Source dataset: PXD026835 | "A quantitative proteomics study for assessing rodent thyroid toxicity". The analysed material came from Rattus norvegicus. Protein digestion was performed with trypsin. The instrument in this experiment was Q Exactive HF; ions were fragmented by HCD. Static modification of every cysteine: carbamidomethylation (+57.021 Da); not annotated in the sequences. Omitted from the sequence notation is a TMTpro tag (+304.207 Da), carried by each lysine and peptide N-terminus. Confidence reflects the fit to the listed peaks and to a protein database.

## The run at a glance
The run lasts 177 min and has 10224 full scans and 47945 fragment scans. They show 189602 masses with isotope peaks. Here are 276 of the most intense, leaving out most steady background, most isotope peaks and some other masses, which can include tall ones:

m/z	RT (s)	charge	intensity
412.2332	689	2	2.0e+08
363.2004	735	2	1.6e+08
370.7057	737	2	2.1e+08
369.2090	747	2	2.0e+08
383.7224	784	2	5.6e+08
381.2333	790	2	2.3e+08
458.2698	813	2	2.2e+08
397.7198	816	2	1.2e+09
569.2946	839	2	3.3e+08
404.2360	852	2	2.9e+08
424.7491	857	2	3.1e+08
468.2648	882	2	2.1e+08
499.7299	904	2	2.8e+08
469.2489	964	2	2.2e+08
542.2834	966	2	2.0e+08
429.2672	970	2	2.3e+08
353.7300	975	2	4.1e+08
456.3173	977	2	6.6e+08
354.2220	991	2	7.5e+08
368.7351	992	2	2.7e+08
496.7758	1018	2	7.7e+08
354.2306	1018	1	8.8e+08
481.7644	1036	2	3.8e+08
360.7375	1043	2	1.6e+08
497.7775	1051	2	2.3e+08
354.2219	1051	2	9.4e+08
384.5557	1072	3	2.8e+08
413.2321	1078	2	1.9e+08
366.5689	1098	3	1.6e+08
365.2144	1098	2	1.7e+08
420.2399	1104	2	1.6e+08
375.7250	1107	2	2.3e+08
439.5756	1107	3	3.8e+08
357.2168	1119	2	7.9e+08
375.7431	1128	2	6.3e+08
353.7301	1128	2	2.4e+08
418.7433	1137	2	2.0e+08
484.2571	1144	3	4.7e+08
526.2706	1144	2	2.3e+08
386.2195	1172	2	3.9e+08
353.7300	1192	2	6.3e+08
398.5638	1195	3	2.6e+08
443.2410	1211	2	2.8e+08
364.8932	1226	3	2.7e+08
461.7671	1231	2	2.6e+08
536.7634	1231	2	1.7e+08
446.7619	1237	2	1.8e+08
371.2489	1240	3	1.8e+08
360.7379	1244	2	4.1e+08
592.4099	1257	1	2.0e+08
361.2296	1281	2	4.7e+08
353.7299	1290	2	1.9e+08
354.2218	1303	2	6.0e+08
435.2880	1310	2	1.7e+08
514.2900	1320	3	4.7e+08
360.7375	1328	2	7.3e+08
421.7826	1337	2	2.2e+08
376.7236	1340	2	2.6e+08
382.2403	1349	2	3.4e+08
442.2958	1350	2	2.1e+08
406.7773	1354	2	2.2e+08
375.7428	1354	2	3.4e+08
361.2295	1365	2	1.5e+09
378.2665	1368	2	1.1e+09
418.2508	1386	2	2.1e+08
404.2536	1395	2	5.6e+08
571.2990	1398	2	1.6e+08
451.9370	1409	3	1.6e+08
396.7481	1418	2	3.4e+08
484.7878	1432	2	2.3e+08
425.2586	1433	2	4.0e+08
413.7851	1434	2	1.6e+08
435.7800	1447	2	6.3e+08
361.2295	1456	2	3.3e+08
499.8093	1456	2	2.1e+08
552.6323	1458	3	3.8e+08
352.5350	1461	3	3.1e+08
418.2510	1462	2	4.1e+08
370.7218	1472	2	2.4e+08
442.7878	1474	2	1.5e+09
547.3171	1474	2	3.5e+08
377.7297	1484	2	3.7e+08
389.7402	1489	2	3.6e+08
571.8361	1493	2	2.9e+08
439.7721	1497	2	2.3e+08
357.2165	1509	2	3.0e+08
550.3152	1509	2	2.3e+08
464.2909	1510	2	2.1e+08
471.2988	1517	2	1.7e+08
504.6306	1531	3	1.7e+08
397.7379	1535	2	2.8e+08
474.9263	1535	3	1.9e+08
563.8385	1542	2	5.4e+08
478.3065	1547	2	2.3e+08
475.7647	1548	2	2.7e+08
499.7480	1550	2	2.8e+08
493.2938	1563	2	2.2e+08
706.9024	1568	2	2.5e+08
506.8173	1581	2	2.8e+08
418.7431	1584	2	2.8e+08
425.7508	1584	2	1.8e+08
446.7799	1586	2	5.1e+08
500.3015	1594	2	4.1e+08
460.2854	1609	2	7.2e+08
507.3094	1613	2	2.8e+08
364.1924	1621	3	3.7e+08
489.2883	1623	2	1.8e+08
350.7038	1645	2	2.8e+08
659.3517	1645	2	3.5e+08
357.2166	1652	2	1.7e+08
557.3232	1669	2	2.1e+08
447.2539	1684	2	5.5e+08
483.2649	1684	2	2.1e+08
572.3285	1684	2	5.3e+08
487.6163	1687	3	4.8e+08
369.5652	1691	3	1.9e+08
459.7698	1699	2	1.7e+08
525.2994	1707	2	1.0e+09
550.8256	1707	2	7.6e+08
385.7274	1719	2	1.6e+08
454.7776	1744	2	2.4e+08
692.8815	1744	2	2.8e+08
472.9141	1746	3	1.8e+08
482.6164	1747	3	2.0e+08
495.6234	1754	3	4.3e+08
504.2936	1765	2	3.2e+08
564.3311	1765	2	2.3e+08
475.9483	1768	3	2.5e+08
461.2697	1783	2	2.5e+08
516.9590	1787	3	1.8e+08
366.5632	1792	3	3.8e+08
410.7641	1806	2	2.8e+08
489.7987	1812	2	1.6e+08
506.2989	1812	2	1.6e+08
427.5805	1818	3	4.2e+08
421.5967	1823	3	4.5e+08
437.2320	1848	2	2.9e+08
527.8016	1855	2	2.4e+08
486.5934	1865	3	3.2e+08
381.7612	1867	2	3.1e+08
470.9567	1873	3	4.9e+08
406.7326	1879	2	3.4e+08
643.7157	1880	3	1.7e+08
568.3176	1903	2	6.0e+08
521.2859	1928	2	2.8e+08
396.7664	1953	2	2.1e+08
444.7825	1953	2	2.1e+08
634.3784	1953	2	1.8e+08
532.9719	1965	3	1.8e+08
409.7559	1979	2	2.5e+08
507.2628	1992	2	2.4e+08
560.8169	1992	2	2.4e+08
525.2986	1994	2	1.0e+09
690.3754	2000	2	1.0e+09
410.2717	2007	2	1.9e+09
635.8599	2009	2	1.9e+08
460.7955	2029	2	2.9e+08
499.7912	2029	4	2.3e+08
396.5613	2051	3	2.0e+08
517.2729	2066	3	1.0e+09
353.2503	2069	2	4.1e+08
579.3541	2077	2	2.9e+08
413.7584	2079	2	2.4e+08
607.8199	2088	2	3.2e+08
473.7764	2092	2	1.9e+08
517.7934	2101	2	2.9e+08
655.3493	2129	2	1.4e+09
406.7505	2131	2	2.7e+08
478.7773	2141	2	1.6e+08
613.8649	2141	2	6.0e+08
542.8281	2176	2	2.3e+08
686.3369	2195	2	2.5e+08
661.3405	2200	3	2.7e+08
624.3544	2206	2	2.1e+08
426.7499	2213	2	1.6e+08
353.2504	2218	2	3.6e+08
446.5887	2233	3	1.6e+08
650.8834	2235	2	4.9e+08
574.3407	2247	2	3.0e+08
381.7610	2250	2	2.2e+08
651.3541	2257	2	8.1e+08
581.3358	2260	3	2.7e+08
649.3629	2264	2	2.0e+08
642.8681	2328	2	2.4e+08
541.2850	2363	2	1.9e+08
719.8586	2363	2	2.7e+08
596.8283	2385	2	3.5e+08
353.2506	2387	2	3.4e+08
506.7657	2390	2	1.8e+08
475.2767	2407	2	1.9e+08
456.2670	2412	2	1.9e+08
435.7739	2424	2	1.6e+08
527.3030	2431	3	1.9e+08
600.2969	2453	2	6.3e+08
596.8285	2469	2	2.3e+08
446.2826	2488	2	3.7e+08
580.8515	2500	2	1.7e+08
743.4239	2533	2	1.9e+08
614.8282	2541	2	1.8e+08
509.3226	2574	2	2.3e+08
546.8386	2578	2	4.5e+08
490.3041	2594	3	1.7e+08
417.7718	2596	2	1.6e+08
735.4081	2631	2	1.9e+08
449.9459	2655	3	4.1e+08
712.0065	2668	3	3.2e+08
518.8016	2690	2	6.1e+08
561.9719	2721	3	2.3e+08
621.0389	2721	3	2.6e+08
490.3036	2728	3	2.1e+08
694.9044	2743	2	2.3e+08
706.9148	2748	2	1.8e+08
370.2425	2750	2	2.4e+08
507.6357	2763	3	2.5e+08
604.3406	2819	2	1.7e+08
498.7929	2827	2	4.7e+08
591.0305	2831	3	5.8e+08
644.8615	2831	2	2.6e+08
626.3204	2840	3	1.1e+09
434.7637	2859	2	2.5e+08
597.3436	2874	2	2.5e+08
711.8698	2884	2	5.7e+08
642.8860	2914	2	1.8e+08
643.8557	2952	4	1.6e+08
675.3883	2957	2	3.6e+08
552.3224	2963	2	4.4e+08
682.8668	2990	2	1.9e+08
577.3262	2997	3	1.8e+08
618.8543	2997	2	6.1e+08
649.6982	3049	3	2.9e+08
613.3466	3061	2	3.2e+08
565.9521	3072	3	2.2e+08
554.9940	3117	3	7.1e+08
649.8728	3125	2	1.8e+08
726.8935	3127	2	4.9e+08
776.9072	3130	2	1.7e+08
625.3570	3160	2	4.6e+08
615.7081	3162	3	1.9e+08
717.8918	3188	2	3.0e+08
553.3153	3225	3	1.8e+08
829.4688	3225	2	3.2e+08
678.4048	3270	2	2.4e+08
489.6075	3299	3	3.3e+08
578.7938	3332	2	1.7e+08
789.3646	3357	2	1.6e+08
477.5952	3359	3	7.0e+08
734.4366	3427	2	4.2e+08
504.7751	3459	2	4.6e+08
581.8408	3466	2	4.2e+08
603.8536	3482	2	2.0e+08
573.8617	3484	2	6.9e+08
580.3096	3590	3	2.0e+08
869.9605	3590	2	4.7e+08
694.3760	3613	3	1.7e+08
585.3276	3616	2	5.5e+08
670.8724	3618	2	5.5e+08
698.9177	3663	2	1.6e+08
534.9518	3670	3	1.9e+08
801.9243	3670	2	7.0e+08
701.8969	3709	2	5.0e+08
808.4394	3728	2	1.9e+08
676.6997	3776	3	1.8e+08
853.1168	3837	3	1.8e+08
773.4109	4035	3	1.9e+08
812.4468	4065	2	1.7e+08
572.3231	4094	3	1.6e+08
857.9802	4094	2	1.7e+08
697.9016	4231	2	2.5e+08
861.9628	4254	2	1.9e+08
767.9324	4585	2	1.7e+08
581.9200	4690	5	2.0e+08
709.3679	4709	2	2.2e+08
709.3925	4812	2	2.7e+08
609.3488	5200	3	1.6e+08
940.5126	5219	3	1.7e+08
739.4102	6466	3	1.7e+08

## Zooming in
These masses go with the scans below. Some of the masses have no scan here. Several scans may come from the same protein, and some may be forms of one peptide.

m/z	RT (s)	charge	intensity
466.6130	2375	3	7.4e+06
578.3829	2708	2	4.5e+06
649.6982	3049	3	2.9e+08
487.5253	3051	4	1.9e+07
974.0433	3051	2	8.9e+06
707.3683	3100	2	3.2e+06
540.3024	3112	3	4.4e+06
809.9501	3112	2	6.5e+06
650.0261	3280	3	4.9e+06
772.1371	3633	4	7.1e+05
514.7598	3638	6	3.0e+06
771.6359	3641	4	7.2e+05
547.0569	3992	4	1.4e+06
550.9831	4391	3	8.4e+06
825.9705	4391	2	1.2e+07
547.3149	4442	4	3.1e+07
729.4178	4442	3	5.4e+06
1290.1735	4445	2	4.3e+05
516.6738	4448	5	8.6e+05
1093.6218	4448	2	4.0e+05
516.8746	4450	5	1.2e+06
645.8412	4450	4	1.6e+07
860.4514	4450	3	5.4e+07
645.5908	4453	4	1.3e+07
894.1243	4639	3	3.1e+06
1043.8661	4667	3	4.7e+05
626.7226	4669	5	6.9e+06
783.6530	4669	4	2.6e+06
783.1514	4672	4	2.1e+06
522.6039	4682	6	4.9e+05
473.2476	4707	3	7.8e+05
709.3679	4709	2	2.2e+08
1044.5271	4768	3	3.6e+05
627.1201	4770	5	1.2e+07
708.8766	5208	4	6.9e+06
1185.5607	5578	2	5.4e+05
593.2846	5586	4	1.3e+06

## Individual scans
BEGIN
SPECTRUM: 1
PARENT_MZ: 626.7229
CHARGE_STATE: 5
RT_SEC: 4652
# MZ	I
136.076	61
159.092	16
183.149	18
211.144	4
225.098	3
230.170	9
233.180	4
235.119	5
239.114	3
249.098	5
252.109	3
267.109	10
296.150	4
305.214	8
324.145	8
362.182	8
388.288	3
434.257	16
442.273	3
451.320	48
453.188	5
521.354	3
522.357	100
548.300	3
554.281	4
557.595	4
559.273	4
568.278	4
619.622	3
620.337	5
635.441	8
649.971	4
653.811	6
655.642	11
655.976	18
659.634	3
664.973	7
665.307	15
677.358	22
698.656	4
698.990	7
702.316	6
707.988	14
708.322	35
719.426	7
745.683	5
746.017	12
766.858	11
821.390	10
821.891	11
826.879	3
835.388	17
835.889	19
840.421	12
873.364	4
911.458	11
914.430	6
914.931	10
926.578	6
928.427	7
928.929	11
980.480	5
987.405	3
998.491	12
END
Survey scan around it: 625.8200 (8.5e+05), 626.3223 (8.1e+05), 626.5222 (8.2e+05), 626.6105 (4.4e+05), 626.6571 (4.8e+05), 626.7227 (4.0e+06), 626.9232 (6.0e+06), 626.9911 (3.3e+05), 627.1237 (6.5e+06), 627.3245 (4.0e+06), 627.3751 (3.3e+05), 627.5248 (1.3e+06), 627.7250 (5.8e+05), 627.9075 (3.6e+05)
Ions assigned: immonium Y = 136.076; immonium W = 159.092; internal-PI-CO = 183.149; internal-PI = 211.144; internal-SH = 225.098; internal-EH-CO = 239.114; internal-EH-H2O = 249.098; internal-HN = 252.109; internal-EH = 267.109; internal-HW-CO = 296.150; intact tag = 305.214; internal-HW = 324.145; b1 = 434.257; y1 = 451.320; internal-EHW = 453.188; y2 = 522.357; b7-H2O++ = 559.273; b7++ = 568.278; b2 = 620.337; y3 = 635.441; b9++ = 653.811; b14+++ = 664.973; b14+++ M+1 = 665.307; b3 = 677.358; b15+++ = 707.988; b15+++ M+1 = 708.322; b16+++ = 745.683; b16+++ M+1 = 746.017; b11++ = 766.858; b12-NH3++ = 826.879; b12++ = 835.388; b12++ M+1 = 835.889; b4 = 840.421; b5 = 911.458; b13++ = 928.427; b13++ M+1 = 928.929; b6-H2O = 980.480; b6 = 998.491
Interpretation: EWGYASHNGPEHWHELYPIAK - 99%

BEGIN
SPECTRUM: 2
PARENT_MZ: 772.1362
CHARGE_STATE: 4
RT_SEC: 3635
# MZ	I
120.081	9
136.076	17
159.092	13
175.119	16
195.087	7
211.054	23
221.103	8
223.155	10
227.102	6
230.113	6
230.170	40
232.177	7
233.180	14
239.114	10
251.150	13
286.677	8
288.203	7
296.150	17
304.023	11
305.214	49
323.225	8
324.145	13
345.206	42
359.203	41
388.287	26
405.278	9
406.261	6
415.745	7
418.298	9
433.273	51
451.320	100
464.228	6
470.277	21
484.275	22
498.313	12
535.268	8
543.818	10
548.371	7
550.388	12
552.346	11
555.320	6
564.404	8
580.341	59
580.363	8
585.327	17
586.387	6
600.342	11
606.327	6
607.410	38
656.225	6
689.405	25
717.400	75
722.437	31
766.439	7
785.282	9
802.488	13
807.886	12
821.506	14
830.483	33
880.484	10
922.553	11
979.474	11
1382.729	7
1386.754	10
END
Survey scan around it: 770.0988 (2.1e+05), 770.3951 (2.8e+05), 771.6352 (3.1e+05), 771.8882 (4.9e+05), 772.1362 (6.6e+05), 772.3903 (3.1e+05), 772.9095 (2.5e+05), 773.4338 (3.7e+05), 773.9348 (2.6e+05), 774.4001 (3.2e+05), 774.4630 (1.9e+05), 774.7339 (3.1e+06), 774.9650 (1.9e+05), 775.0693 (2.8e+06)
Ions assigned: immonium F = 120.081; immonium W = 159.092; internal-HG = 195.087; internal-HT-H2O = 221.103; internal-HL-CO = 223.155; internal-HT = 239.114; internal-HL = 251.150; internal-HW-CO = 296.150; intact tag = 305.214; internal-HW = 324.145; b3++ = 359.203; a1 = 405.278; b4++ = 415.745; b1 = 433.273; y1 = 451.320; b5++ = 484.275; y2 = 550.388; a2 = 552.346; b2 = 580.341; y3 = 607.410; a3 = 689.405; b3 = 717.400; y4 = 722.437; a4 = 802.488; b11++ = 807.886; y5 = 821.506; b4 = 830.483; y6 = 922.553
Interpretation: QFHLHWGSSDDHGSEHTVDGVK picked at isotope +2 - 99%

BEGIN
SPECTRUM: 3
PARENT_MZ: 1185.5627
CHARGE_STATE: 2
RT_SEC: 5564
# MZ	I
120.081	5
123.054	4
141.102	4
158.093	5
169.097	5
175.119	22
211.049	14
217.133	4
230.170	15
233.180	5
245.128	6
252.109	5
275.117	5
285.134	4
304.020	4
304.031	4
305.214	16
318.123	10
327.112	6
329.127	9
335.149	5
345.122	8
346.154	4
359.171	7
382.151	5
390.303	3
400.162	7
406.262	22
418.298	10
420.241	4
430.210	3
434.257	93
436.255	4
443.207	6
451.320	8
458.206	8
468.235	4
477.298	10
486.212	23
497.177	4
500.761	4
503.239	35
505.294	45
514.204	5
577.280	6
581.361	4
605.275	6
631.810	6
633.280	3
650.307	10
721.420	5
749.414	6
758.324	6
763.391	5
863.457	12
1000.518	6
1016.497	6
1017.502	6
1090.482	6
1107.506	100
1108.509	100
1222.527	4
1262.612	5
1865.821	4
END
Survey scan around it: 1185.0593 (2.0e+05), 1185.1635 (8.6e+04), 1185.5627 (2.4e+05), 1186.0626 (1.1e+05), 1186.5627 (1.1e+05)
Ions assigned: immonium F = 120.081; internal-AP-CO = 141.102; y1-NH3 = 158.093; internal-AP = 169.097; y1 = 175.119; internal-PF-CO = 217.133; internal-PF = 245.128; internal-NH = 252.109; internal-HF = 285.134; intact tag = 305.214; y2-NH3 = 318.123; internal-PSC-H2O = 327.112; internal-PAC = 329.127; y2 = 335.149; internal-PSC = 345.122; internal-PFN = 359.171; internal-HFD = 400.162; a1 = 406.262; internal-APFN = 430.210; b1 = 434.257; internal-PSCL = 458.206; a2 = 477.298; y4-NH3 = 486.212; y4 = 503.239; b2 = 505.294; internal-NHFD = 514.204; internal-PSCLF = 605.275; b8++ = 631.810; y5-NH3 = 633.280; y5 = 650.307; a4 = 721.420; b4 = 749.414; internal-PFNHFD = 758.324; y6 = 763.391; b5 = 863.457; b6 = 1000.518; y9-NH3 = 1090.482; y9 = 1107.506; y9 M+1 = 1108.509; y10 = 1222.527; b8 = 1262.612
Interpretation: EAPFNHFDPSCLFPACR picked at isotope +1 - 99%

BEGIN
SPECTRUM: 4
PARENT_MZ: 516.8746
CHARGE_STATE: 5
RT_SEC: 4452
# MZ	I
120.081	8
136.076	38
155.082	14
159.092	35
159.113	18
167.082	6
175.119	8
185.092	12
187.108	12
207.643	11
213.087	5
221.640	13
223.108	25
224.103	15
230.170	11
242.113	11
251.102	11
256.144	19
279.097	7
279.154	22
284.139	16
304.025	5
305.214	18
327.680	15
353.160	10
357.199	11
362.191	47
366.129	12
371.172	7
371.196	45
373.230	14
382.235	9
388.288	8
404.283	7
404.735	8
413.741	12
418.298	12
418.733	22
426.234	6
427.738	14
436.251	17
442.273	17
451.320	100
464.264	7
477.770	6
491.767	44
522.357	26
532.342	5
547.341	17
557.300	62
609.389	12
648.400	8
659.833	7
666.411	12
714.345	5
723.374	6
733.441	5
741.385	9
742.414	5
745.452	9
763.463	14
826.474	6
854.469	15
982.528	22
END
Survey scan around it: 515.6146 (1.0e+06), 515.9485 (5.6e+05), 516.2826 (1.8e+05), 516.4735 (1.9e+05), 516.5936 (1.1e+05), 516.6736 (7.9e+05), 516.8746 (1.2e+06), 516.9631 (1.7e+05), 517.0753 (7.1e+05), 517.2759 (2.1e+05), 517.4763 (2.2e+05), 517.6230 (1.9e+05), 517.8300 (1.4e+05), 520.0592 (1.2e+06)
Ions assigned: immonium Y = 136.076; internal-PG = 155.082; immonium W = 159.092; internal-SV-CO = 159.113; internal-PS-H2O = 167.082; internal-PS = 185.092; internal-SV = 187.108; internal-DP = 213.087; b1++ = 221.640; internal-SY-CO = 223.108; internal-PGS-H2O = 224.103; internal-PGS = 242.113; internal-SY = 251.102; internal-PW-CO = 256.144; internal-YD = 279.097; b2++ = 279.154; internal-PW = 284.139; intact tag = 305.214; b3++ = 327.680; internal-PWS-H2O = 353.160; b4-H2O++ = 362.191; internal-SYD = 366.129; internal-PWS = 371.172; b4++ = 371.196; y5-H2O++ = 373.230; y5++ = 382.235; b5-H2O++ = 418.733; internal-PSLQ = 426.234; b5++ = 427.738; b1 = 442.273; y1 = 451.320; b6++ = 491.767; y2 = 522.357; b2 = 557.300; y3 = 609.389; y4-H2O = 648.400; y4 = 666.411; b4-H2O = 723.374; b4 = 741.385; y5-H2O = 745.452; y5 = 763.463; a5 = 826.474; b5 = 854.469; b6 = 982.528
Interpretation: HDPSLQPWSVSYDPGSAK picked at isotope +1 - 99%

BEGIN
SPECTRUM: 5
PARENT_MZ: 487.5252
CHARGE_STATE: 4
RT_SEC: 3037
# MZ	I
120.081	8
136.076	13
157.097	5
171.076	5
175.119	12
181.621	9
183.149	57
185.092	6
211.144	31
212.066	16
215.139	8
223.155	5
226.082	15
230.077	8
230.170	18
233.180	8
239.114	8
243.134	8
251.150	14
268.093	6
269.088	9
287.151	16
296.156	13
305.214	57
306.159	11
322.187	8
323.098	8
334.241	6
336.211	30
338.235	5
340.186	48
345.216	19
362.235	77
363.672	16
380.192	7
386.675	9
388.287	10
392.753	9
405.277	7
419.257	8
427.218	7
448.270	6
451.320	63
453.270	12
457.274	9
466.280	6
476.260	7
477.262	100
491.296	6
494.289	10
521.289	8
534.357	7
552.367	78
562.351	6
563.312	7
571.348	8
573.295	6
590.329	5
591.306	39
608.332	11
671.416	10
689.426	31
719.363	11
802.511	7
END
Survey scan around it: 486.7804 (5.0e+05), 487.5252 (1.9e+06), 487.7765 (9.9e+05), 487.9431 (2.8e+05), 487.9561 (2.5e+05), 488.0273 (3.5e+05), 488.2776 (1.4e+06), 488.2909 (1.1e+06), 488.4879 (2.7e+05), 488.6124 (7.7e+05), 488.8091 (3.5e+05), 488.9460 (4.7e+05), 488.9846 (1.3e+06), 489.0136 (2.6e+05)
Ions assigned: internal-SP-CO = 157.097; internal-PI-CO = 183.149; internal-SP = 185.092; internal-PI = 211.144; internal-IE-CO = 215.139; internal-LH-CO = 223.155; internal-DN = 230.077; internal-HT = 239.114; internal-IE = 243.134; internal-LH = 251.150; intact tag = 305.214; a1 = 334.241; y3-H2O++ = 336.211; internal-PIE = 340.186; y3++ = 345.216; b1 = 362.235; internal-ELH = 380.192; y4-H2O++ = 392.753; internal-SPIE = 427.218; y1 = 451.320; internal-PIEL = 453.270; y5-H2O++ = 457.274; y5++ = 466.280; b2 = 477.262; y2-H2O = 534.357; y2 = 552.367; a3 = 563.312; y7++ = 571.348; b3-H2O = 573.295; internal-PIELH = 590.329; b3 = 591.306; y3-H2O = 671.416; y3 = 689.426; b4 = 719.363; y4 = 802.511
Interpretation: GDNQSPIELHTK - 99%

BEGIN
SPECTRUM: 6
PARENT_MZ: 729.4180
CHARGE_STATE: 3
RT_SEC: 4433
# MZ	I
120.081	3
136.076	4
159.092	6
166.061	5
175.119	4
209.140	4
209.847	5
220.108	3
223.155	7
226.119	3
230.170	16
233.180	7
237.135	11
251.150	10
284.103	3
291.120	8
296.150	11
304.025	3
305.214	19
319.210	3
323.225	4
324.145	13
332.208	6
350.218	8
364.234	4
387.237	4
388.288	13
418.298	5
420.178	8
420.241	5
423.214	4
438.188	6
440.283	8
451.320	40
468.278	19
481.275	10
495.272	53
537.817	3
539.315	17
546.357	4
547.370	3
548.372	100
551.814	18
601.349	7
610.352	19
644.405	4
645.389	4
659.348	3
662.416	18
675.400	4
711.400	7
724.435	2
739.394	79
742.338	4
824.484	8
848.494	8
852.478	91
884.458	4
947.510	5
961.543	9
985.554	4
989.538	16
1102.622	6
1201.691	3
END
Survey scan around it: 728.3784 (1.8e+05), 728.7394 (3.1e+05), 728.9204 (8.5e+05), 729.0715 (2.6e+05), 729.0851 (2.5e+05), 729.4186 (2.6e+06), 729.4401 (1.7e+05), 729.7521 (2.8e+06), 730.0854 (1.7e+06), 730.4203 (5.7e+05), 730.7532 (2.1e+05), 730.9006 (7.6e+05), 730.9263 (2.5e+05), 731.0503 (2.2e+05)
Ions assigned: immonium Y = 136.076; immonium W = 159.092; internal-VH-CO = 209.140; internal-LH-CO = 223.155; internal-VH = 237.135; internal-LH = 251.150; internal-HW-CO = 296.150; intact tag = 305.214; internal-HW = 324.145; internal-HLV = 350.218; internal-LHL = 364.234; internal-VHW = 423.214; internal-HWN = 438.188; a1 = 440.283; y1 = 451.320; b1 = 468.278; b6++ = 495.272; b2 = 539.315; y2 = 548.372; b7++ = 551.814; b8++ = 601.349; b3 = 610.352; y3-H2O = 644.405; y3-NH3 = 645.389; y3 = 662.416; a4 = 711.400; y9++ = 724.435; b4 = 739.394; a5 = 824.484; y4 = 848.494; b5 = 852.478; a6 = 961.543; y5 = 985.554; b6 = 989.538; b7 = 1102.622; b8 = 1201.691
Interpretation: YAAELHLVHWNPK - 99%

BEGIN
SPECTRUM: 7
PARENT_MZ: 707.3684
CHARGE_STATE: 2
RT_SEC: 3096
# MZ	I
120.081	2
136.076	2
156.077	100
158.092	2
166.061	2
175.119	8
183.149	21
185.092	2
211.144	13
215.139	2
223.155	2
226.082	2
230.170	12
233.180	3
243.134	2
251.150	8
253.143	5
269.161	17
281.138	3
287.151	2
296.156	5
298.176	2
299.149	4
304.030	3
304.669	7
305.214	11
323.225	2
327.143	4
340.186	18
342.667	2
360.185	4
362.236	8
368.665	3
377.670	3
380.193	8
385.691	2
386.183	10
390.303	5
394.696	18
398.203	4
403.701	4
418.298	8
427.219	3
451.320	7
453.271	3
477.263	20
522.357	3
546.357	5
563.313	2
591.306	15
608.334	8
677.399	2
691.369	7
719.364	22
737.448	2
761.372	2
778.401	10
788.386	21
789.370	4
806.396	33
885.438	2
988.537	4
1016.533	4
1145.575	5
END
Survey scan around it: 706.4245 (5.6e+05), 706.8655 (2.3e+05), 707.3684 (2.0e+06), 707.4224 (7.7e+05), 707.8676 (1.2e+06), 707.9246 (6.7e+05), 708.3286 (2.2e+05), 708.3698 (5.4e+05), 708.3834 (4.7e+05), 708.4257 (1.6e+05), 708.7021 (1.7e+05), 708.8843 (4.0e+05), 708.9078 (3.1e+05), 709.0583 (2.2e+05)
Compared with scan 5, this peptide measures about 533.35 Da lighter. Recurring here: that scan's b1, b2, b3 and b4. Moved by the same mass: that scan's y3 to 156.077 (y1 here), y4 to 269.161 (y2 here).
Ions assigned: y1 = 156.077; internal-PI-CO = 183.149; internal-SP = 185.092; internal-PI = 211.144; internal-IE-CO = 215.139; internal-IE = 243.134; y2-H2O = 251.150; y2 = 269.161; internal-SPI = 298.176; intact tag = 305.214; internal-PIE = 340.186; b1 = 362.236; y3-H2O = 380.193; y3 = 398.203; y7-NH3++ = 403.701; internal-SPIE = 427.219; internal-PIEL = 453.271; b2 = 477.263; a3 = 563.313; b3 = 591.306; y5 = 608.334; a4 = 691.369; b4 = 719.364; a5 = 778.401; b5-H2O = 788.386; b5-NH3 = 789.370; b5 = 806.396; b6-H2O = 885.438; a7 = 988.537; b7 = 1016.533; b8 = 1145.575
Interpretation: GDNQSPIELH - 99%

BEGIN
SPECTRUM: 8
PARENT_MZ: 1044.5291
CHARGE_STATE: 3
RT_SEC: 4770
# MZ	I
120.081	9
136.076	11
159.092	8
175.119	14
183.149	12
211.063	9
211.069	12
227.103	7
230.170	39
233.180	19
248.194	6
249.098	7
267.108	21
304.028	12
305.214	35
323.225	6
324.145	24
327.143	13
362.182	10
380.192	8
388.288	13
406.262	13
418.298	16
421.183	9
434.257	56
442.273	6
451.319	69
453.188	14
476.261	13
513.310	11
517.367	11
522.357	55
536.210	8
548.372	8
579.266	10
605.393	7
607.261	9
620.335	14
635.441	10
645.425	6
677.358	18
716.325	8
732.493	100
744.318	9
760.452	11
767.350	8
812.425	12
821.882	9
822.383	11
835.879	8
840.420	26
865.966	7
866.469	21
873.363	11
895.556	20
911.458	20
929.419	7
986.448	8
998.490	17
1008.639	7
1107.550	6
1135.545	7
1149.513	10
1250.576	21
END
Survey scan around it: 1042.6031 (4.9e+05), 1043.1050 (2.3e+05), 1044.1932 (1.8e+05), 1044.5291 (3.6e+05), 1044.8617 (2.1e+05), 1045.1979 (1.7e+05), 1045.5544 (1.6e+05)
Ions assigned: immonium Y = 136.076; immonium W = 159.092; internal-PE = 227.103; internal-EH-H2O = 249.098; internal-EH = 267.108; intact tag = 305.214; internal-HW = 324.145; internal-HEL-H2O = 362.182; internal-HEL = 380.192; a1 = 406.262; internal-GPEH = 421.183; b1 = 434.257; y1 = 451.319; internal-EHW = 453.188; y2 = 522.357; b2 = 620.335; y3 = 635.441; b3 = 677.358; y4 = 732.493; b11++ = 767.350; a4 = 812.425; b12++ = 835.879; b4 = 840.420; y5 = 895.556; b5 = 911.458; b6 = 998.490; y6 = 1008.639; a7 = 1107.550; b7 = 1135.545; b8 = 1250.576
Interpretation: EWGYASHN(+0.98)GPEHWHELYPIAK picked at isotope +1 - 90%

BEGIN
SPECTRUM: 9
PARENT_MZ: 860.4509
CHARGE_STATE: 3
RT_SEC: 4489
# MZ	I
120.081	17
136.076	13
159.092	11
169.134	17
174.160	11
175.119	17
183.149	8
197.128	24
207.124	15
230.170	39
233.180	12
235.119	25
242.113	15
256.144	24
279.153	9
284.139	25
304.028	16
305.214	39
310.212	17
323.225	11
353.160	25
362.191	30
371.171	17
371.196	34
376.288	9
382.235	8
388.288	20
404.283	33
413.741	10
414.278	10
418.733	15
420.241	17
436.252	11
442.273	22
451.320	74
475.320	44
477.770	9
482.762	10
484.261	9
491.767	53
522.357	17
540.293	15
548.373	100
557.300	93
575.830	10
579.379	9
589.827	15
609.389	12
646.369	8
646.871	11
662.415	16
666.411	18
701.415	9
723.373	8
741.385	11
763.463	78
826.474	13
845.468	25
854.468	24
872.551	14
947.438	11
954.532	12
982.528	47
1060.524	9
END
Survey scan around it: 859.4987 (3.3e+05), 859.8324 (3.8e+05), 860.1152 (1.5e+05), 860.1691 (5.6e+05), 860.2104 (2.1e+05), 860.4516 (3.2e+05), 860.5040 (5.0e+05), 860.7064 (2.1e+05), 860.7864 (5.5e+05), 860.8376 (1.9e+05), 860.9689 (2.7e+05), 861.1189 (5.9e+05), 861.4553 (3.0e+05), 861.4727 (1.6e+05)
Ions assigned: immonium Y = 136.076; immonium W = 159.092; internal-PGS = 242.113; internal-PW-CO = 256.144; b2++ = 279.153; internal-PW = 284.139; intact tag = 305.214; internal-PWS-H2O = 353.160; b4-H2O++ = 362.191; internal-PWS = 371.171; b4++ = 371.196; y5++ = 382.235; a1 = 414.278; b5-H2O++ = 418.733; b1 = 442.273; y1 = 451.320; b6-H2O++ = 482.762; b6++ = 491.767; y2 = 522.357; b7++ = 540.293; b2 = 557.300; y3 = 609.389; y4 = 666.411; b4-H2O = 723.373; b4 = 741.385; y5 = 763.463; a5 = 826.474; b5 = 854.468; a6 = 954.532; b6 = 982.528
Interpretation: HDPSLQPWSVSYDPGSAK - 99%

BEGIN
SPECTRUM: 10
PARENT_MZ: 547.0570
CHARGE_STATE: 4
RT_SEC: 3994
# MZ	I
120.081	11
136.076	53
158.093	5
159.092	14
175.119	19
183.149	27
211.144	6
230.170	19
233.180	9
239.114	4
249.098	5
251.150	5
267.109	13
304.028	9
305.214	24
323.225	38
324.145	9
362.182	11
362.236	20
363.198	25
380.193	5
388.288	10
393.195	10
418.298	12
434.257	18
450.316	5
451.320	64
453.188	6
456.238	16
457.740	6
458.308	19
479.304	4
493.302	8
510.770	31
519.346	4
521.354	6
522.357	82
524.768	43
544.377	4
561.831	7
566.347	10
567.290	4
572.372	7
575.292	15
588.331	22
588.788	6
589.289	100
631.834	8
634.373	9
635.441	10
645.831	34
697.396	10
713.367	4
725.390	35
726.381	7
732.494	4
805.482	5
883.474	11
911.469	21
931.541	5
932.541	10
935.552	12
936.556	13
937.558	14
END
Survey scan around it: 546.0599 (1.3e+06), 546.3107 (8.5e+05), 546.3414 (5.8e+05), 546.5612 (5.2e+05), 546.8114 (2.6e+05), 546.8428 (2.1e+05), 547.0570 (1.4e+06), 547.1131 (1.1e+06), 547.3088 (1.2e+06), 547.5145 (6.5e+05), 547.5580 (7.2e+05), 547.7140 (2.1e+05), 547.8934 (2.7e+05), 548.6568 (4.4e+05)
Relative to scan 1, this peptide measures about 944.38 Da lighter. Recurring here: scan 1's y1, y2 and y3. Moved by the same mass, divided by the ion's charge: scan 1's b12++ to 363.198 (b4++ here), b13++ to 456.238 (b5++ here), b15+++ to 393.195 (b7+++ here).
Ions assigned: immonium Y = 136.076; immonium W = 159.092; internal-PI-CO = 183.149; internal-PI = 211.144; internal-EH-CO = 239.114; internal-EH-H2O = 249.098; internal-EH = 267.109; intact tag = 305.214; internal-HW = 324.145; internal-HEL-H2O = 362.182; b1 = 362.236; b4++ = 363.198; internal-HEL = 380.193; b7+++ = 393.195; y1 = 451.320; internal-EHW = 453.188; b5++ = 456.238; y2 = 522.357; b6++ = 524.768; b3 = 588.331; b7++ = 589.289; y3 = 635.441; b8++ = 645.831; a4 = 697.396; b4 = 725.390; y4 = 732.494; a5 = 883.474; b5 = 911.469
Interpretation: GPEHWHELYPIAK - 99%

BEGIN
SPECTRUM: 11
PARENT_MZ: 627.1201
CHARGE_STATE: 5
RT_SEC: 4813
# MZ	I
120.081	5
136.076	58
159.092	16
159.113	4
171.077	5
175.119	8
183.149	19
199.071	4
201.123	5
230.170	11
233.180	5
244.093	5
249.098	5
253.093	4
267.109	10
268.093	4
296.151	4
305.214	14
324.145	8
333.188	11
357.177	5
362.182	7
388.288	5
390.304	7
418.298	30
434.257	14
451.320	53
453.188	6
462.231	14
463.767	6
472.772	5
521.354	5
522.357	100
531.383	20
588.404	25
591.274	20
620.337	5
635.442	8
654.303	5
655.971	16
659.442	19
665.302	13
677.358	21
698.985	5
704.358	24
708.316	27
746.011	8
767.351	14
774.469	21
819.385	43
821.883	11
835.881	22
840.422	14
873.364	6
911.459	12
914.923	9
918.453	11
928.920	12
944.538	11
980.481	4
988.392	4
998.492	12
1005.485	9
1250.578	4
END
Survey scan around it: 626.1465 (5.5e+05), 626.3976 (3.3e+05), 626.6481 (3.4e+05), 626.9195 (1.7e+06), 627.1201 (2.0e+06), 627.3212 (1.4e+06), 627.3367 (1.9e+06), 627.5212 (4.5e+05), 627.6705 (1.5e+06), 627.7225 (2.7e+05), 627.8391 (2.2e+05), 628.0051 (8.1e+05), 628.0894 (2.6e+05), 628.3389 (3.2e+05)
Ions assigned: immonium Y = 136.076; immonium W = 159.092; internal-EH-H2O = 249.098; internal-HN(+0.98) = 253.093; internal-EH = 267.109; internal-HW-CO = 296.151; intact tag = 305.214; internal-HW = 324.145; b1 = 434.257; y1 = 451.320; internal-EHW = 453.188; y2 = 522.357; b2 = 620.337; y3 = 635.442; b9++ = 654.303; b14+++ = 665.302; b3 = 677.358; b15+++ = 708.316; b16+++ = 746.011; b11++ = 767.351; b12++ = 835.881; b4 = 840.422; b5 = 911.459; b13++ = 928.920; b6-H2O = 980.481; b6 = 998.492; b8 = 1250.578
Interpretation: EWGYASHN(+0.98)GPEHWHELYPIAK picked at isotope +1 - 90%

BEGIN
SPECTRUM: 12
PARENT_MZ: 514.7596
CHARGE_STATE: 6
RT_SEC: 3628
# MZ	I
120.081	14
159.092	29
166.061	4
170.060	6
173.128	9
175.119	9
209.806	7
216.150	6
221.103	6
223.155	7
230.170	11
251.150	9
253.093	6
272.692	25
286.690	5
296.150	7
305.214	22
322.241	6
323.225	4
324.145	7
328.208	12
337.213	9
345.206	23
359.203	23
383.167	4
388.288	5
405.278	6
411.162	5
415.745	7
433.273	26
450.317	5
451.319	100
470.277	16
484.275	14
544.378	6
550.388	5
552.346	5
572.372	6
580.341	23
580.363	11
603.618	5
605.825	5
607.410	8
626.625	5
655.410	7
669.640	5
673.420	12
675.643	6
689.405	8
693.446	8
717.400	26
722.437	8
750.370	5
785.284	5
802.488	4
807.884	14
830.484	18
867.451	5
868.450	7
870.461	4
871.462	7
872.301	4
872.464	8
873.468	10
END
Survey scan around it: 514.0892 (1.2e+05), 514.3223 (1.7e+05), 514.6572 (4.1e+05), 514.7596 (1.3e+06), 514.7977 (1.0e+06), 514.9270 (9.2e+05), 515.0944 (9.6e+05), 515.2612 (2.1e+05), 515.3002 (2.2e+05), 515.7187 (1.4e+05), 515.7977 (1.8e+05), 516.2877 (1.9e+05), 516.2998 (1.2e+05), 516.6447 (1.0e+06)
Ions assigned: immonium F = 120.081; immonium W = 159.092; internal-HL-CO = 223.155; internal-HL = 251.150; internal-DH = 253.093; internal-HW-CO = 296.150; intact tag = 305.214; internal-HW = 324.145; b3++ = 359.203; a1 = 405.278; internal-HGSE = 411.162; b4++ = 415.745; b1 = 433.273; y1 = 451.319; b5++ = 484.275; y2 = 550.388; a2 = 552.346; b2 = 580.341; b13+++ = 603.618; b7++ = 605.825; y3 = 607.410; b15+++ = 675.643; a3 = 689.405; b3 = 717.400; y4 = 722.437; b10++ = 750.370; a4 = 802.488; b11++ = 807.884; b4 = 830.484
Interpretation: QFHLHWGSSDDHGSEHTVDGVK - 99%

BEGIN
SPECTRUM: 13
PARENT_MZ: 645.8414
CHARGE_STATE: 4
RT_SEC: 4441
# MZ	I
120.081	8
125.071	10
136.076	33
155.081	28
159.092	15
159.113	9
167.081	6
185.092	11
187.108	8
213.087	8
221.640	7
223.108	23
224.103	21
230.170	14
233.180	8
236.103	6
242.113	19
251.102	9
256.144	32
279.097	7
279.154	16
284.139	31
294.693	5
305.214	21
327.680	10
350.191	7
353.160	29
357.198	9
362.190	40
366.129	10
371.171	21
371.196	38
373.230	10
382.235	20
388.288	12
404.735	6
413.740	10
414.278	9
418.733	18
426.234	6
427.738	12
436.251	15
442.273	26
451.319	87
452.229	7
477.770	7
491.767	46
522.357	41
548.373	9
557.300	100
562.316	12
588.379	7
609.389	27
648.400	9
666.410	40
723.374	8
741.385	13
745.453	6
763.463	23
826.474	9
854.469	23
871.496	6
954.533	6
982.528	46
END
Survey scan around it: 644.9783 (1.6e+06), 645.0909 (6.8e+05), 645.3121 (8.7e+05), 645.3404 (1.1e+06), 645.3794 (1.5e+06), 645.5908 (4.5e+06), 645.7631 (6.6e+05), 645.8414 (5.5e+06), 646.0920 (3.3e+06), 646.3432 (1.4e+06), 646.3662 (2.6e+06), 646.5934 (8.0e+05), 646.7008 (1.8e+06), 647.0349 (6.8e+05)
Ions assigned: immonium Y = 136.076; internal-PG = 155.081; immonium W = 159.092; internal-SV-CO = 159.113; internal-PS-H2O = 167.081; internal-PS = 185.092; internal-SV = 187.108; internal-DP = 213.087; b1++ = 221.640; internal-SY-CO = 223.108; internal-PGS-H2O = 224.103; internal-PGS = 242.113; internal-SY = 251.102; internal-PW-CO = 256.144; internal-YD = 279.097; b2++ = 279.154; internal-PW = 284.139; intact tag = 305.214; b3++ = 327.680; internal-PWS-H2O = 353.160; b4-H2O++ = 362.190; internal-SYD = 366.129; internal-PWS = 371.171; b4++ = 371.196; y5-H2O++ = 373.230; y5++ = 382.235; a1 = 414.278; b5-H2O++ = 418.733; internal-PSLQ = 426.234; b5++ = 427.738; b1 = 442.273; y1 = 451.319; b6++ = 491.767; y2 = 522.357; b2 = 557.300; y3 = 609.389; y4-H2O = 648.400; y4 = 666.410; b4-H2O = 723.374; b4 = 741.385; y5-H2O = 745.453; y5 = 763.463; a5 = 826.474; b5 = 854.469; a6 = 954.533; b6 = 982.528
Interpretation: HDPSLQPWSVSYDPGSAK picked at isotope +1 - 99%

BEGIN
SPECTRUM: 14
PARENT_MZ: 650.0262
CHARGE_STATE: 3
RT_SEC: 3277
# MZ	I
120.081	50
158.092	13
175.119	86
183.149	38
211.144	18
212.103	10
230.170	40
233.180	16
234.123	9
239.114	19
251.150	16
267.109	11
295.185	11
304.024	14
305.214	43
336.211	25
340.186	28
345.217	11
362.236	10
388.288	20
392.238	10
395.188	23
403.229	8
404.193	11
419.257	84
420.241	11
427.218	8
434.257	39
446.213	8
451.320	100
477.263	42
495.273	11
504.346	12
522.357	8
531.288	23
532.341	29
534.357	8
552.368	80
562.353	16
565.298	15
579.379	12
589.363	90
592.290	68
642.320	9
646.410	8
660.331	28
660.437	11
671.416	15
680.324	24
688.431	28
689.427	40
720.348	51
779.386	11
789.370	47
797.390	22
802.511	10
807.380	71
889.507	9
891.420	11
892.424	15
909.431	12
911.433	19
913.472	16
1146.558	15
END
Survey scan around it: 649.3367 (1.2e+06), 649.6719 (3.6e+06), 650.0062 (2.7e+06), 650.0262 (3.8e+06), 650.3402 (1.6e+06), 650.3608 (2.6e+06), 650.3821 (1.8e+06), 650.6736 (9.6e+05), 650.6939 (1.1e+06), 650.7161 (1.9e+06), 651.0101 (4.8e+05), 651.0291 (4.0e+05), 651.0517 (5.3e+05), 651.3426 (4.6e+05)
Against scan 5, the neutral mass is about 0.99 Da heavier. Recurring here: that scan's b1, b2, y1, y2, y3, y3++ and y4. Moved by the same mass: scan 5's b3 to 592.290, b4 to 720.348.
Ions assigned: intact tag = 305.214; y3-H2O++ = 336.211; internal-PIE = 340.186; y3++ = 345.217; b1 = 362.236; internal-SPIE = 427.218; y1 = 451.320; b2 = 477.263; y2-H2O = 534.357; y2 = 552.368; b3 = 592.290; y3-H2O = 671.416; y3 = 689.427; b4 = 720.348; a5 = 779.386; b5-H2O = 789.370; y4 = 802.511; b5 = 807.380; b8 = 1146.558
Interpretation: GDN(+0.98)QSPIELHTK - 99%

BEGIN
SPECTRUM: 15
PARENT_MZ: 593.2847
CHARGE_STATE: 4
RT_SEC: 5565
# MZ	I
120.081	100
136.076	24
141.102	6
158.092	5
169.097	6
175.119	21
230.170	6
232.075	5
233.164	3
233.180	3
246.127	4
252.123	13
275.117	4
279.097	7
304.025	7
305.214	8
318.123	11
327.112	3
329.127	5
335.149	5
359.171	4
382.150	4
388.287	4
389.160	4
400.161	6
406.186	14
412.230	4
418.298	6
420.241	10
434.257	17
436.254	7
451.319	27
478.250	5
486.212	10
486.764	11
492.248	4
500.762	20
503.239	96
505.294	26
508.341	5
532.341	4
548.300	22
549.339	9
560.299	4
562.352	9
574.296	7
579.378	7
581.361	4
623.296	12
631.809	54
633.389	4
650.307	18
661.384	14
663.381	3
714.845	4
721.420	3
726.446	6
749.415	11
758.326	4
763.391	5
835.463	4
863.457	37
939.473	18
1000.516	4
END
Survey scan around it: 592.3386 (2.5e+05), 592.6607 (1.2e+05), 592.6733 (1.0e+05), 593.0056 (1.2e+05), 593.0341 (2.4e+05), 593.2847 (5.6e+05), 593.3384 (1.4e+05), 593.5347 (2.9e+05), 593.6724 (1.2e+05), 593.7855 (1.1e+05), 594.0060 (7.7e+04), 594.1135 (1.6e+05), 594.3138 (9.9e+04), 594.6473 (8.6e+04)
Ions assigned: immonium F = 120.081; internal-AP-CO = 141.102; y1-NH3 = 158.092; internal-AP = 169.097; y1 = 175.119; internal-AC = 232.075; y4++ = 252.123; intact tag = 305.214; y2-NH3 = 318.123; internal-PAC = 329.127; y2 = 335.149; internal-PFN = 359.171; y3-NH3 = 389.160; internal-HFD = 400.161; y3 = 406.186; b1 = 434.257; y4-NH3 = 486.212; b6-NH3++ = 492.248; b6++ = 500.762; y4 = 503.239; b2 = 505.294; b7++ = 574.296; b8-NH3++ = 623.296; b8++ = 631.809; y5 = 650.307; b10-H2O++ = 714.845; a4 = 721.420; b4 = 749.415; internal-PFNHFD = 758.326; y6 = 763.391; a5 = 835.463; b5 = 863.457; b6 = 1000.516
Interpretation: EAPFNHFDPSCLFPACR picked at isotope +1 - 99%

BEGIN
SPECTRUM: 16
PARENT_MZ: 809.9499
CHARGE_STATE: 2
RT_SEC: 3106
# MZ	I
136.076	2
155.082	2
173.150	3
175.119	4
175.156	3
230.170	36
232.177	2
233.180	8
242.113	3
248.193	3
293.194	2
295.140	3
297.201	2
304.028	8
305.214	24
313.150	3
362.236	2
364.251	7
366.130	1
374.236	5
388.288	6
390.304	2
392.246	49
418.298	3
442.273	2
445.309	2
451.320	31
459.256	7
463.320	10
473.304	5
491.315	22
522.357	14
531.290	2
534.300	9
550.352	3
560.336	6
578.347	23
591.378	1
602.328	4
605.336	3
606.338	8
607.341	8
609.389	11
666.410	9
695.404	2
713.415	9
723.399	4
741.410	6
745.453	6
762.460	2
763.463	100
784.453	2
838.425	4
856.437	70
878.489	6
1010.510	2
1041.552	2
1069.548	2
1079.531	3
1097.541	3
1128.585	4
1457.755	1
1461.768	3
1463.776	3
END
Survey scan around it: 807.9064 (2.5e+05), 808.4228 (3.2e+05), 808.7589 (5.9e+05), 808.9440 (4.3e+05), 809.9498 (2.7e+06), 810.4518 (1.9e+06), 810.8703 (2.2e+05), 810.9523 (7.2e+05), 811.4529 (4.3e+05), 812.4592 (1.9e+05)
Relative to scan 9, this peptide measures about 960.45 Da lighter. The peaks in common include that scan's y1, y2, y3, y4 and y5.
Ions assigned: immonium Y = 136.076; internal-PG = 155.082; internal-PGS = 242.113; intact tag = 305.214; internal-PGSA = 313.150; a1 = 364.251; internal-SYD = 366.130; b1 = 392.246; y1 = 451.320; a2 = 463.320; b2-H2O = 473.304; b2 = 491.315; y2 = 522.357; a3 = 550.352; b3-H2O = 560.336; b3 = 578.347; y3-H2O = 591.378; y3 = 609.389; y4 = 666.410; a4 = 713.415; b4-H2O = 723.399; b4 = 741.410; y5-H2O = 745.453; y5 = 763.463; b5-H2O = 838.425; b5 = 856.437; y6 = 878.489; b7 = 1010.510; y7 = 1041.552; a8 = 1069.548; b8-H2O = 1079.531; b8 = 1097.541; y8 = 1128.585
Interpretation: SVSYDPGSAK - 99%

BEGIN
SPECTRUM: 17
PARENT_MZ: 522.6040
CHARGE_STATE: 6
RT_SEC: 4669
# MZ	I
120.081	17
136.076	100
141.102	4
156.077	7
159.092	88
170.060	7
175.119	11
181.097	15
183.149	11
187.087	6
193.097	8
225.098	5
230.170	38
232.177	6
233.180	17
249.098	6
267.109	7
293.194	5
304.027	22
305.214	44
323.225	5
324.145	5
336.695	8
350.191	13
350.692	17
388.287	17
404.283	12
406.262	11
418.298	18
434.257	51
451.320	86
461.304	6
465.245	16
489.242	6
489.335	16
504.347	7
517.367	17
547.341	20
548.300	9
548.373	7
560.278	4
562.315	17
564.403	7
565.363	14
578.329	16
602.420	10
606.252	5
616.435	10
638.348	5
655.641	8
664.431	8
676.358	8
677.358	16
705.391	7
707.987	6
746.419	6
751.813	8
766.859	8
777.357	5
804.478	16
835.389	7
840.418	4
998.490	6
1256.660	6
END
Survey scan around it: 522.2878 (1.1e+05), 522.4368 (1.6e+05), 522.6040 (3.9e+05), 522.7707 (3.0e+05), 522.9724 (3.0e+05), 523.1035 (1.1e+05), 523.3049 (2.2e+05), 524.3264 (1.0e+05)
Ions assigned: immonium Y = 136.076; immonium W = 159.092; intact tag = 305.214; a1 = 406.262; b1 = 434.257; y1 = 451.320; y2-H2O = 504.347; b3 = 677.358; b15+++ = 707.987; b11++ = 766.859; b12++ = 835.389; b4 = 840.418; b6 = 998.490
Interpretation: EWGYASHNGPEHWHELYPIAK picked at isotope +1 - 80%

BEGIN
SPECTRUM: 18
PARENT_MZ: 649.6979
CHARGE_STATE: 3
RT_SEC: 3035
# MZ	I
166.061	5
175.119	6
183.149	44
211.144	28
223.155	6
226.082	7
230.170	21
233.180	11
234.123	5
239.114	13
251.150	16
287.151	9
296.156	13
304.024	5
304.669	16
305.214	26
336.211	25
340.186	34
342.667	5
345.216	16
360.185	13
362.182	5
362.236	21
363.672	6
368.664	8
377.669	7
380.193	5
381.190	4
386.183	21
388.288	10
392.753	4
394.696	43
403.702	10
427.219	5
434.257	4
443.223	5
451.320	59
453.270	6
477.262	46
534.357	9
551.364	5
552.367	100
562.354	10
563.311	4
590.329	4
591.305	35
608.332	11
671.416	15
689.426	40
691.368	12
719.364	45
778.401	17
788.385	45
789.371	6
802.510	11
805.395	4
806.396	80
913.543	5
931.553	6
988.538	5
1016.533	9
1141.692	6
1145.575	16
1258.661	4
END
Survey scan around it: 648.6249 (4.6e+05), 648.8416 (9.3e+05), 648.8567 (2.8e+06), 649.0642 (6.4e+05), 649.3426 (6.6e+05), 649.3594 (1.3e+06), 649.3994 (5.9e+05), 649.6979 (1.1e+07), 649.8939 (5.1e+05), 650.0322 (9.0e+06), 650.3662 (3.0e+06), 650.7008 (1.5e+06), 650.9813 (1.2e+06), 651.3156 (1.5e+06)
The same neutral mass as scan 5, at another charge and at about the same time. Recurring here: that scan's b2, b3, b4, y1, y2, y3, y3++ and y4.
Ions assigned: internal-PI-CO = 183.149; internal-PI = 211.144; internal-LH-CO = 223.155; internal-HT = 239.114; internal-LH = 251.150; intact tag = 305.214; y3-H2O++ = 336.211; internal-PIE = 340.186; y3++ = 345.216; internal-ELH-H2O = 362.182; b1 = 362.236; internal-ELH = 380.193; y4-H2O++ = 392.753; internal-SPIE = 427.219; y1 = 451.320; internal-PIEL = 453.270; b2 = 477.262; y2-H2O = 534.357; y2 = 552.367; a3 = 563.311; internal-PIELH = 590.329; b3 = 591.305; y3-H2O = 671.416; y3 = 689.426; a4 = 691.368; b4 = 719.364; a5 = 778.401; b5-H2O = 788.385; b5-NH3 = 789.371; y4 = 802.510; b5 = 806.396; y5-H2O = 913.543; y5 = 931.553; a7 = 988.538; b7 = 1016.533; y7 = 1141.692; b8 = 1145.575; b9 = 1258.661
Interpretation: GDNQSPIELHTK - 99%

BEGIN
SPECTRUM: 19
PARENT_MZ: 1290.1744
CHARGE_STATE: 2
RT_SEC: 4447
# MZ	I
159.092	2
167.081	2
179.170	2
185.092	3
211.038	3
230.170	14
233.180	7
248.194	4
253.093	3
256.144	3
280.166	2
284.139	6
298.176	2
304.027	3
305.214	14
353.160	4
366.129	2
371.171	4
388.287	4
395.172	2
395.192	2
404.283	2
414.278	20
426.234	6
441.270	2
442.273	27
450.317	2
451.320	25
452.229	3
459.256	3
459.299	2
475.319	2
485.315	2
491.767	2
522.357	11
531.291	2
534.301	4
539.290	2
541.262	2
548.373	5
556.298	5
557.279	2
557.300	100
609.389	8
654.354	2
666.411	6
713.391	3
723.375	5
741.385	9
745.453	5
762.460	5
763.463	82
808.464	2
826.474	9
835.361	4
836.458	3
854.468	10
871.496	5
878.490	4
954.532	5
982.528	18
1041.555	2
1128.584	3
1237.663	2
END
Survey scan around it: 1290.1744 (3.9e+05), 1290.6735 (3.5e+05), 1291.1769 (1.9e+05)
The same neutral mass as scan 9, at another charge. Recurring here: scan 9's b4, b5, b6, y1, y2, y3, y4 and y5.
Ions assigned: immonium W = 159.092; internal-PS-H2O = 167.081; internal-PS = 185.092; internal-PW-CO = 256.144; internal-PSL-H2O = 280.166; internal-PW = 284.139; internal-PSL = 298.176; intact tag = 305.214; internal-PWS-H2O = 353.160; internal-SYD = 366.129; internal-PWS = 371.171; a1 = 414.278; internal-PSLQ = 426.234; b1 = 442.273; y1 = 451.320; y2 = 522.357; b2-H2O = 539.290; b2 = 557.300; y3 = 609.389; b3 = 654.354; y4 = 666.411; a4 = 713.391; b4-H2O = 723.375; b4 = 741.385; y5-H2O = 745.453; y5 = 763.463; a5 = 826.474; b5-H2O = 836.458; b5 = 854.468; y6 = 878.490; a6 = 954.532; b6 = 982.528; y7 = 1041.555; y8 = 1128.584
Interpretation: HDPSLQPWSVSYDPGSAK - 99%

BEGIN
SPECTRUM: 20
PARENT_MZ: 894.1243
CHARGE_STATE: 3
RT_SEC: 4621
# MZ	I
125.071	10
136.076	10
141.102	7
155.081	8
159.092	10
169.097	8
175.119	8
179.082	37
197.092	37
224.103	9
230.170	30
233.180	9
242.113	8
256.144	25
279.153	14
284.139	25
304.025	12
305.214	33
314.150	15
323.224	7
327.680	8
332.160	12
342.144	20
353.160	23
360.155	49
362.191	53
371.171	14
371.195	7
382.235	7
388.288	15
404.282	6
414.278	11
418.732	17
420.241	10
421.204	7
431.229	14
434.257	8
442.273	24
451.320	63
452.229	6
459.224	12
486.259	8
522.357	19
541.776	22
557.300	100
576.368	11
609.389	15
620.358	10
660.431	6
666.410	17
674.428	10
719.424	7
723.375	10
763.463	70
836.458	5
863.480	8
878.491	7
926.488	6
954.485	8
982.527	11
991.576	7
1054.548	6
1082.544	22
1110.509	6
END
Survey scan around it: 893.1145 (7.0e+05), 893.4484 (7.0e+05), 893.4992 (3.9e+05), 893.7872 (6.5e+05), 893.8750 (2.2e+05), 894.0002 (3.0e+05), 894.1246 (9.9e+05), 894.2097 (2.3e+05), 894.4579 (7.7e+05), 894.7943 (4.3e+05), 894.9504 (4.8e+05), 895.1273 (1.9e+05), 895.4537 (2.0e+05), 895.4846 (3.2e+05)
Ions assigned: no assignments
Interpretation: unidentified

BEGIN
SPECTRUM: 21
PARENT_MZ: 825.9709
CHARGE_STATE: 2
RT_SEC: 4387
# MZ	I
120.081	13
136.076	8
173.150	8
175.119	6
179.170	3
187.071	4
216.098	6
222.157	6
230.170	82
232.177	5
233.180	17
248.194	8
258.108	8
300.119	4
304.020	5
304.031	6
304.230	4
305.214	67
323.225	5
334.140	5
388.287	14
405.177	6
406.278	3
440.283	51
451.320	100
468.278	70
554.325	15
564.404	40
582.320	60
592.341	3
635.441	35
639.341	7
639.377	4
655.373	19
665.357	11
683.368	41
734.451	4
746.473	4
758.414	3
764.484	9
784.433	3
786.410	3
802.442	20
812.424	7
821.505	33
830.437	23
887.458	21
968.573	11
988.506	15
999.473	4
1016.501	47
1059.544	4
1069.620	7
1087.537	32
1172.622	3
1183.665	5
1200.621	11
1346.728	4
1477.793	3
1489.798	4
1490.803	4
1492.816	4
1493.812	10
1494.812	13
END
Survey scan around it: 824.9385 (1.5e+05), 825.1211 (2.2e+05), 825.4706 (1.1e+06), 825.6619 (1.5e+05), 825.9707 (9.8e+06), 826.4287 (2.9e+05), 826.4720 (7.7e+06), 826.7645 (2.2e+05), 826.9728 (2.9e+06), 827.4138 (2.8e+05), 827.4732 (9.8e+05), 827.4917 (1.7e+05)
Ions assigned: immonium F = 120.081; immonium Y = 136.076; internal-GE = 187.071; internal-NT = 216.098; internal-GEA = 258.108; intact tag = 305.214; internal-FGE = 334.140; internal-FGEA = 405.177; a1 = 440.283; y1 = 451.320; b1 = 468.278; a2 = 554.325; y2 = 564.404; b2 = 582.320; y8++ = 592.341; y3 = 635.441; a3 = 655.373; b3-H2O = 665.357; b3 = 683.368; y4-H2O = 746.473; y4 = 764.484; a4 = 802.442; b4-H2O = 812.424; y5 = 821.505; b4 = 830.437; b5 = 887.458; y6 = 968.573; a6 = 988.506; b6-NH3 = 999.473; b6 = 1016.501; a7 = 1059.544; y7 = 1069.620; b7 = 1087.537; a8 = 1172.622; y8 = 1183.665; b8 = 1200.621
Interpretation: YNTFGEALK - 99%

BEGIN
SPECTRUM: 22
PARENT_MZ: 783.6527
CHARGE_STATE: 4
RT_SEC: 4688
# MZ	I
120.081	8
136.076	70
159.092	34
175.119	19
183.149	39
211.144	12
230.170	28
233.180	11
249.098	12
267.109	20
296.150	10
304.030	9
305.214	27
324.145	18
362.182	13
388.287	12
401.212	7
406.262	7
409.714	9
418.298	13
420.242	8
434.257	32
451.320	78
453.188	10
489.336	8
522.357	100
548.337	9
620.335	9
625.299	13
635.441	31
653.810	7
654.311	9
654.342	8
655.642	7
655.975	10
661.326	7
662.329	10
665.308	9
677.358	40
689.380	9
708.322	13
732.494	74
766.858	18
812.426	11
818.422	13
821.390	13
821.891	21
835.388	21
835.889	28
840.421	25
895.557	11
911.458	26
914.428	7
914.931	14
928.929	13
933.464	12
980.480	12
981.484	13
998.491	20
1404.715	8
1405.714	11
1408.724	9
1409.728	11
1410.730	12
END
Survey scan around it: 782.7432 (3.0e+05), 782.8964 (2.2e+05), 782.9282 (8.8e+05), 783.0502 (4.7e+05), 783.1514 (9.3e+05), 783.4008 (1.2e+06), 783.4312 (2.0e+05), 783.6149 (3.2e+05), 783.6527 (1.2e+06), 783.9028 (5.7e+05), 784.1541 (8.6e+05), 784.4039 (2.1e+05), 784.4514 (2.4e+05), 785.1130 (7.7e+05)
Ions assigned: immonium Y = 136.076; immonium W = 159.092; internal-PI-CO = 183.149; internal-PI = 211.144; internal-EH-H2O = 249.098; internal-EH = 267.109; internal-HW-CO = 296.150; intact tag = 305.214; internal-HW = 324.145; a1 = 406.262; b1 = 434.257; y1 = 451.320; internal-EHW = 453.188; y2 = 522.357; b2 = 620.335; b8++ = 625.299; y3 = 635.441; b9++ = 653.810; b9++ M+1 = 654.311; b3 = 677.358; y4 = 732.494; b11++ = 766.858; a4 = 812.426; y18+++ = 818.422; b12++ = 835.388; b12++ M+1 = 835.889; b4 = 840.421; y5 = 895.557; b5 = 911.458; b6-H2O = 980.480; b6-H2O M+1 = 981.484; b6 = 998.491
Interpretation: EWGYASHNGPEHWHELYPIAK picked at isotope +2 - 99%

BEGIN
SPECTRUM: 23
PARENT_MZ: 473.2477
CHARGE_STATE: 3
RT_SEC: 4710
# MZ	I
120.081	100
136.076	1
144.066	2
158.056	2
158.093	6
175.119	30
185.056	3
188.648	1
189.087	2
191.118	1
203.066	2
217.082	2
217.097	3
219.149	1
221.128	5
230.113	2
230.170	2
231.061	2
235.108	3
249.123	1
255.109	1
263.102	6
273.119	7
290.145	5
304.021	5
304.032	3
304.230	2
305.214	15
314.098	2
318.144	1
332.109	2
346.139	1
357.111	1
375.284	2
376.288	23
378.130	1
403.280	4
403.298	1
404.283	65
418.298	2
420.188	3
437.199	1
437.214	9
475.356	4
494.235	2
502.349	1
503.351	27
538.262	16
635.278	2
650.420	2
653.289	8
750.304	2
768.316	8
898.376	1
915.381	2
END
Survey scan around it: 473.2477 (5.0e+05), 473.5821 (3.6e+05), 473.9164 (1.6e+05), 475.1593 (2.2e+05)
Ions assigned: immonium F = 120.081; y1-NH3 = 158.093; y1 = 175.119; internal-DT-CO = 189.087; internal-DD-CO = 203.066; internal-DT = 217.082; internal-TF-CO = 221.128; internal-DD = 231.061; internal-FD-CO = 235.108; internal-TF = 249.123; internal-FD = 263.102; y2-NH3 = 273.119; y2 = 290.145; intact tag = 305.214; internal-DDT-H2O = 314.098; y5-H2O++ = 318.144; internal-DDT = 332.109; a1 = 376.288; internal-FDD = 378.130; b1 = 404.283; y3-NH3 = 420.188; y3 = 437.214; a2 = 475.356; b2 = 503.351; y4 = 538.262; y5-H2O = 635.278; b3 = 650.420; y5 = 653.289; y6-H2O = 750.304; y6 = 768.316; y7 = 915.381
Interpretation: VVFDDTFDR - 99%

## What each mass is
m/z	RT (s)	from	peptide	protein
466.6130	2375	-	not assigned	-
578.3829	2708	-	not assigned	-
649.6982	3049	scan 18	GDNQSPIELHTK	Ca3
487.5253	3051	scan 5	GDNQSPIELHTK	Ca3
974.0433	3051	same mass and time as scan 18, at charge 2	GDNQSPIELHTK	Ca3
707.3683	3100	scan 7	GDNQSPIELH	Ca3
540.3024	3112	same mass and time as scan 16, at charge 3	SVSYDPGSAK	Ca3
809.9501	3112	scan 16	SVSYDPGSAK	Ca3
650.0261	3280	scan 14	GDN(+0.98)QSPIELHTK	Ca3
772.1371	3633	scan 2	QFHLHWGSSDDHGSEHTVDGVK picked at isotope +2	Ca3
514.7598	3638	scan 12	QFHLHWGSSDDHGSEHTVDGVK	Ca3
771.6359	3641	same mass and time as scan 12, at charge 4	QFHLHWGSSDDHGSEHTVDGVK	Ca3
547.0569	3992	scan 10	GPEHWHELYPIAK	Ca3
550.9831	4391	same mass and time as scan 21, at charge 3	YNTFGEALK	Ca3
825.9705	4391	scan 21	YNTFGEALK	Ca3
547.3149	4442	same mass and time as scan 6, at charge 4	YAAELHLVHWNPK	Ca3
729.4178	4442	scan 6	YAAELHLVHWNPK	Ca3
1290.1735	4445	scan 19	HDPSLQPWSVSYDPGSAK	Ca3
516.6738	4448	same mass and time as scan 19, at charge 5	HDPSLQPWSVSYDPGSAK	Ca3
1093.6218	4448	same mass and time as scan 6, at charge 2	YAAELHLVHWNPK	Ca3
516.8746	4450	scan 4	HDPSLQPWSVSYDPGSAK picked at isotope +1	Ca3
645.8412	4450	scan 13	HDPSLQPWSVSYDPGSAK picked at isotope +1	Ca3
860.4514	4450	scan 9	HDPSLQPWSVSYDPGSAK	Ca3
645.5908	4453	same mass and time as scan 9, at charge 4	HDPSLQPWSVSYDPGSAK	Ca3
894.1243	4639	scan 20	not assigned	-
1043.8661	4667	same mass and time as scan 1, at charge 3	EWGYASHNGPEHWHELYPIAK	Ca3
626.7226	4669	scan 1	EWGYASHNGPEHWHELYPIAK	Ca3
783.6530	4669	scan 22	EWGYASHNGPEHWHELYPIAK picked at isotope +2	Ca3
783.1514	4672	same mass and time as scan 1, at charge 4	EWGYASHNGPEHWHELYPIAK	Ca3
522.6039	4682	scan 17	EWGYASHNGPEHWHELYPIAK picked at isotope +1 (uncertain)	Ca3, if the peptide is right
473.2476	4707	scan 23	VVFDDTFDR	Ca3
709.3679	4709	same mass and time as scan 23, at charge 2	VVFDDTFDR	Ca3
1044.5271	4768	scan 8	EWGYASHN(+0.98)GPEHWHELYPIAK picked at isotope +1	Ca3
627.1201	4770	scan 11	EWGYASHN(+0.98)GPEHWHELYPIAK picked at isotope +1	Ca3
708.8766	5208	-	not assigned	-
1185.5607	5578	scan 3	EAPFNHFDPSCLFPACR picked at isotope +1	Ca3
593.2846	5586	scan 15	EAPFNHFDPSCLFPACR picked at isotope +1	Ca3

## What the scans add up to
- Scans 1, 2, 3, 4, 5, 6, 7, 8, 9, 10, 11, 12, 13, 14, 15, 16, 18, 19, 21, 22 and 23: 11 peptides of Carbonic anhydrase 3 (Ca3, P14141). These scans cover residues 4-36, 40-57, 68-76, 92-135 and 172-188 of its 260 residues. Scan 17 may belong here too.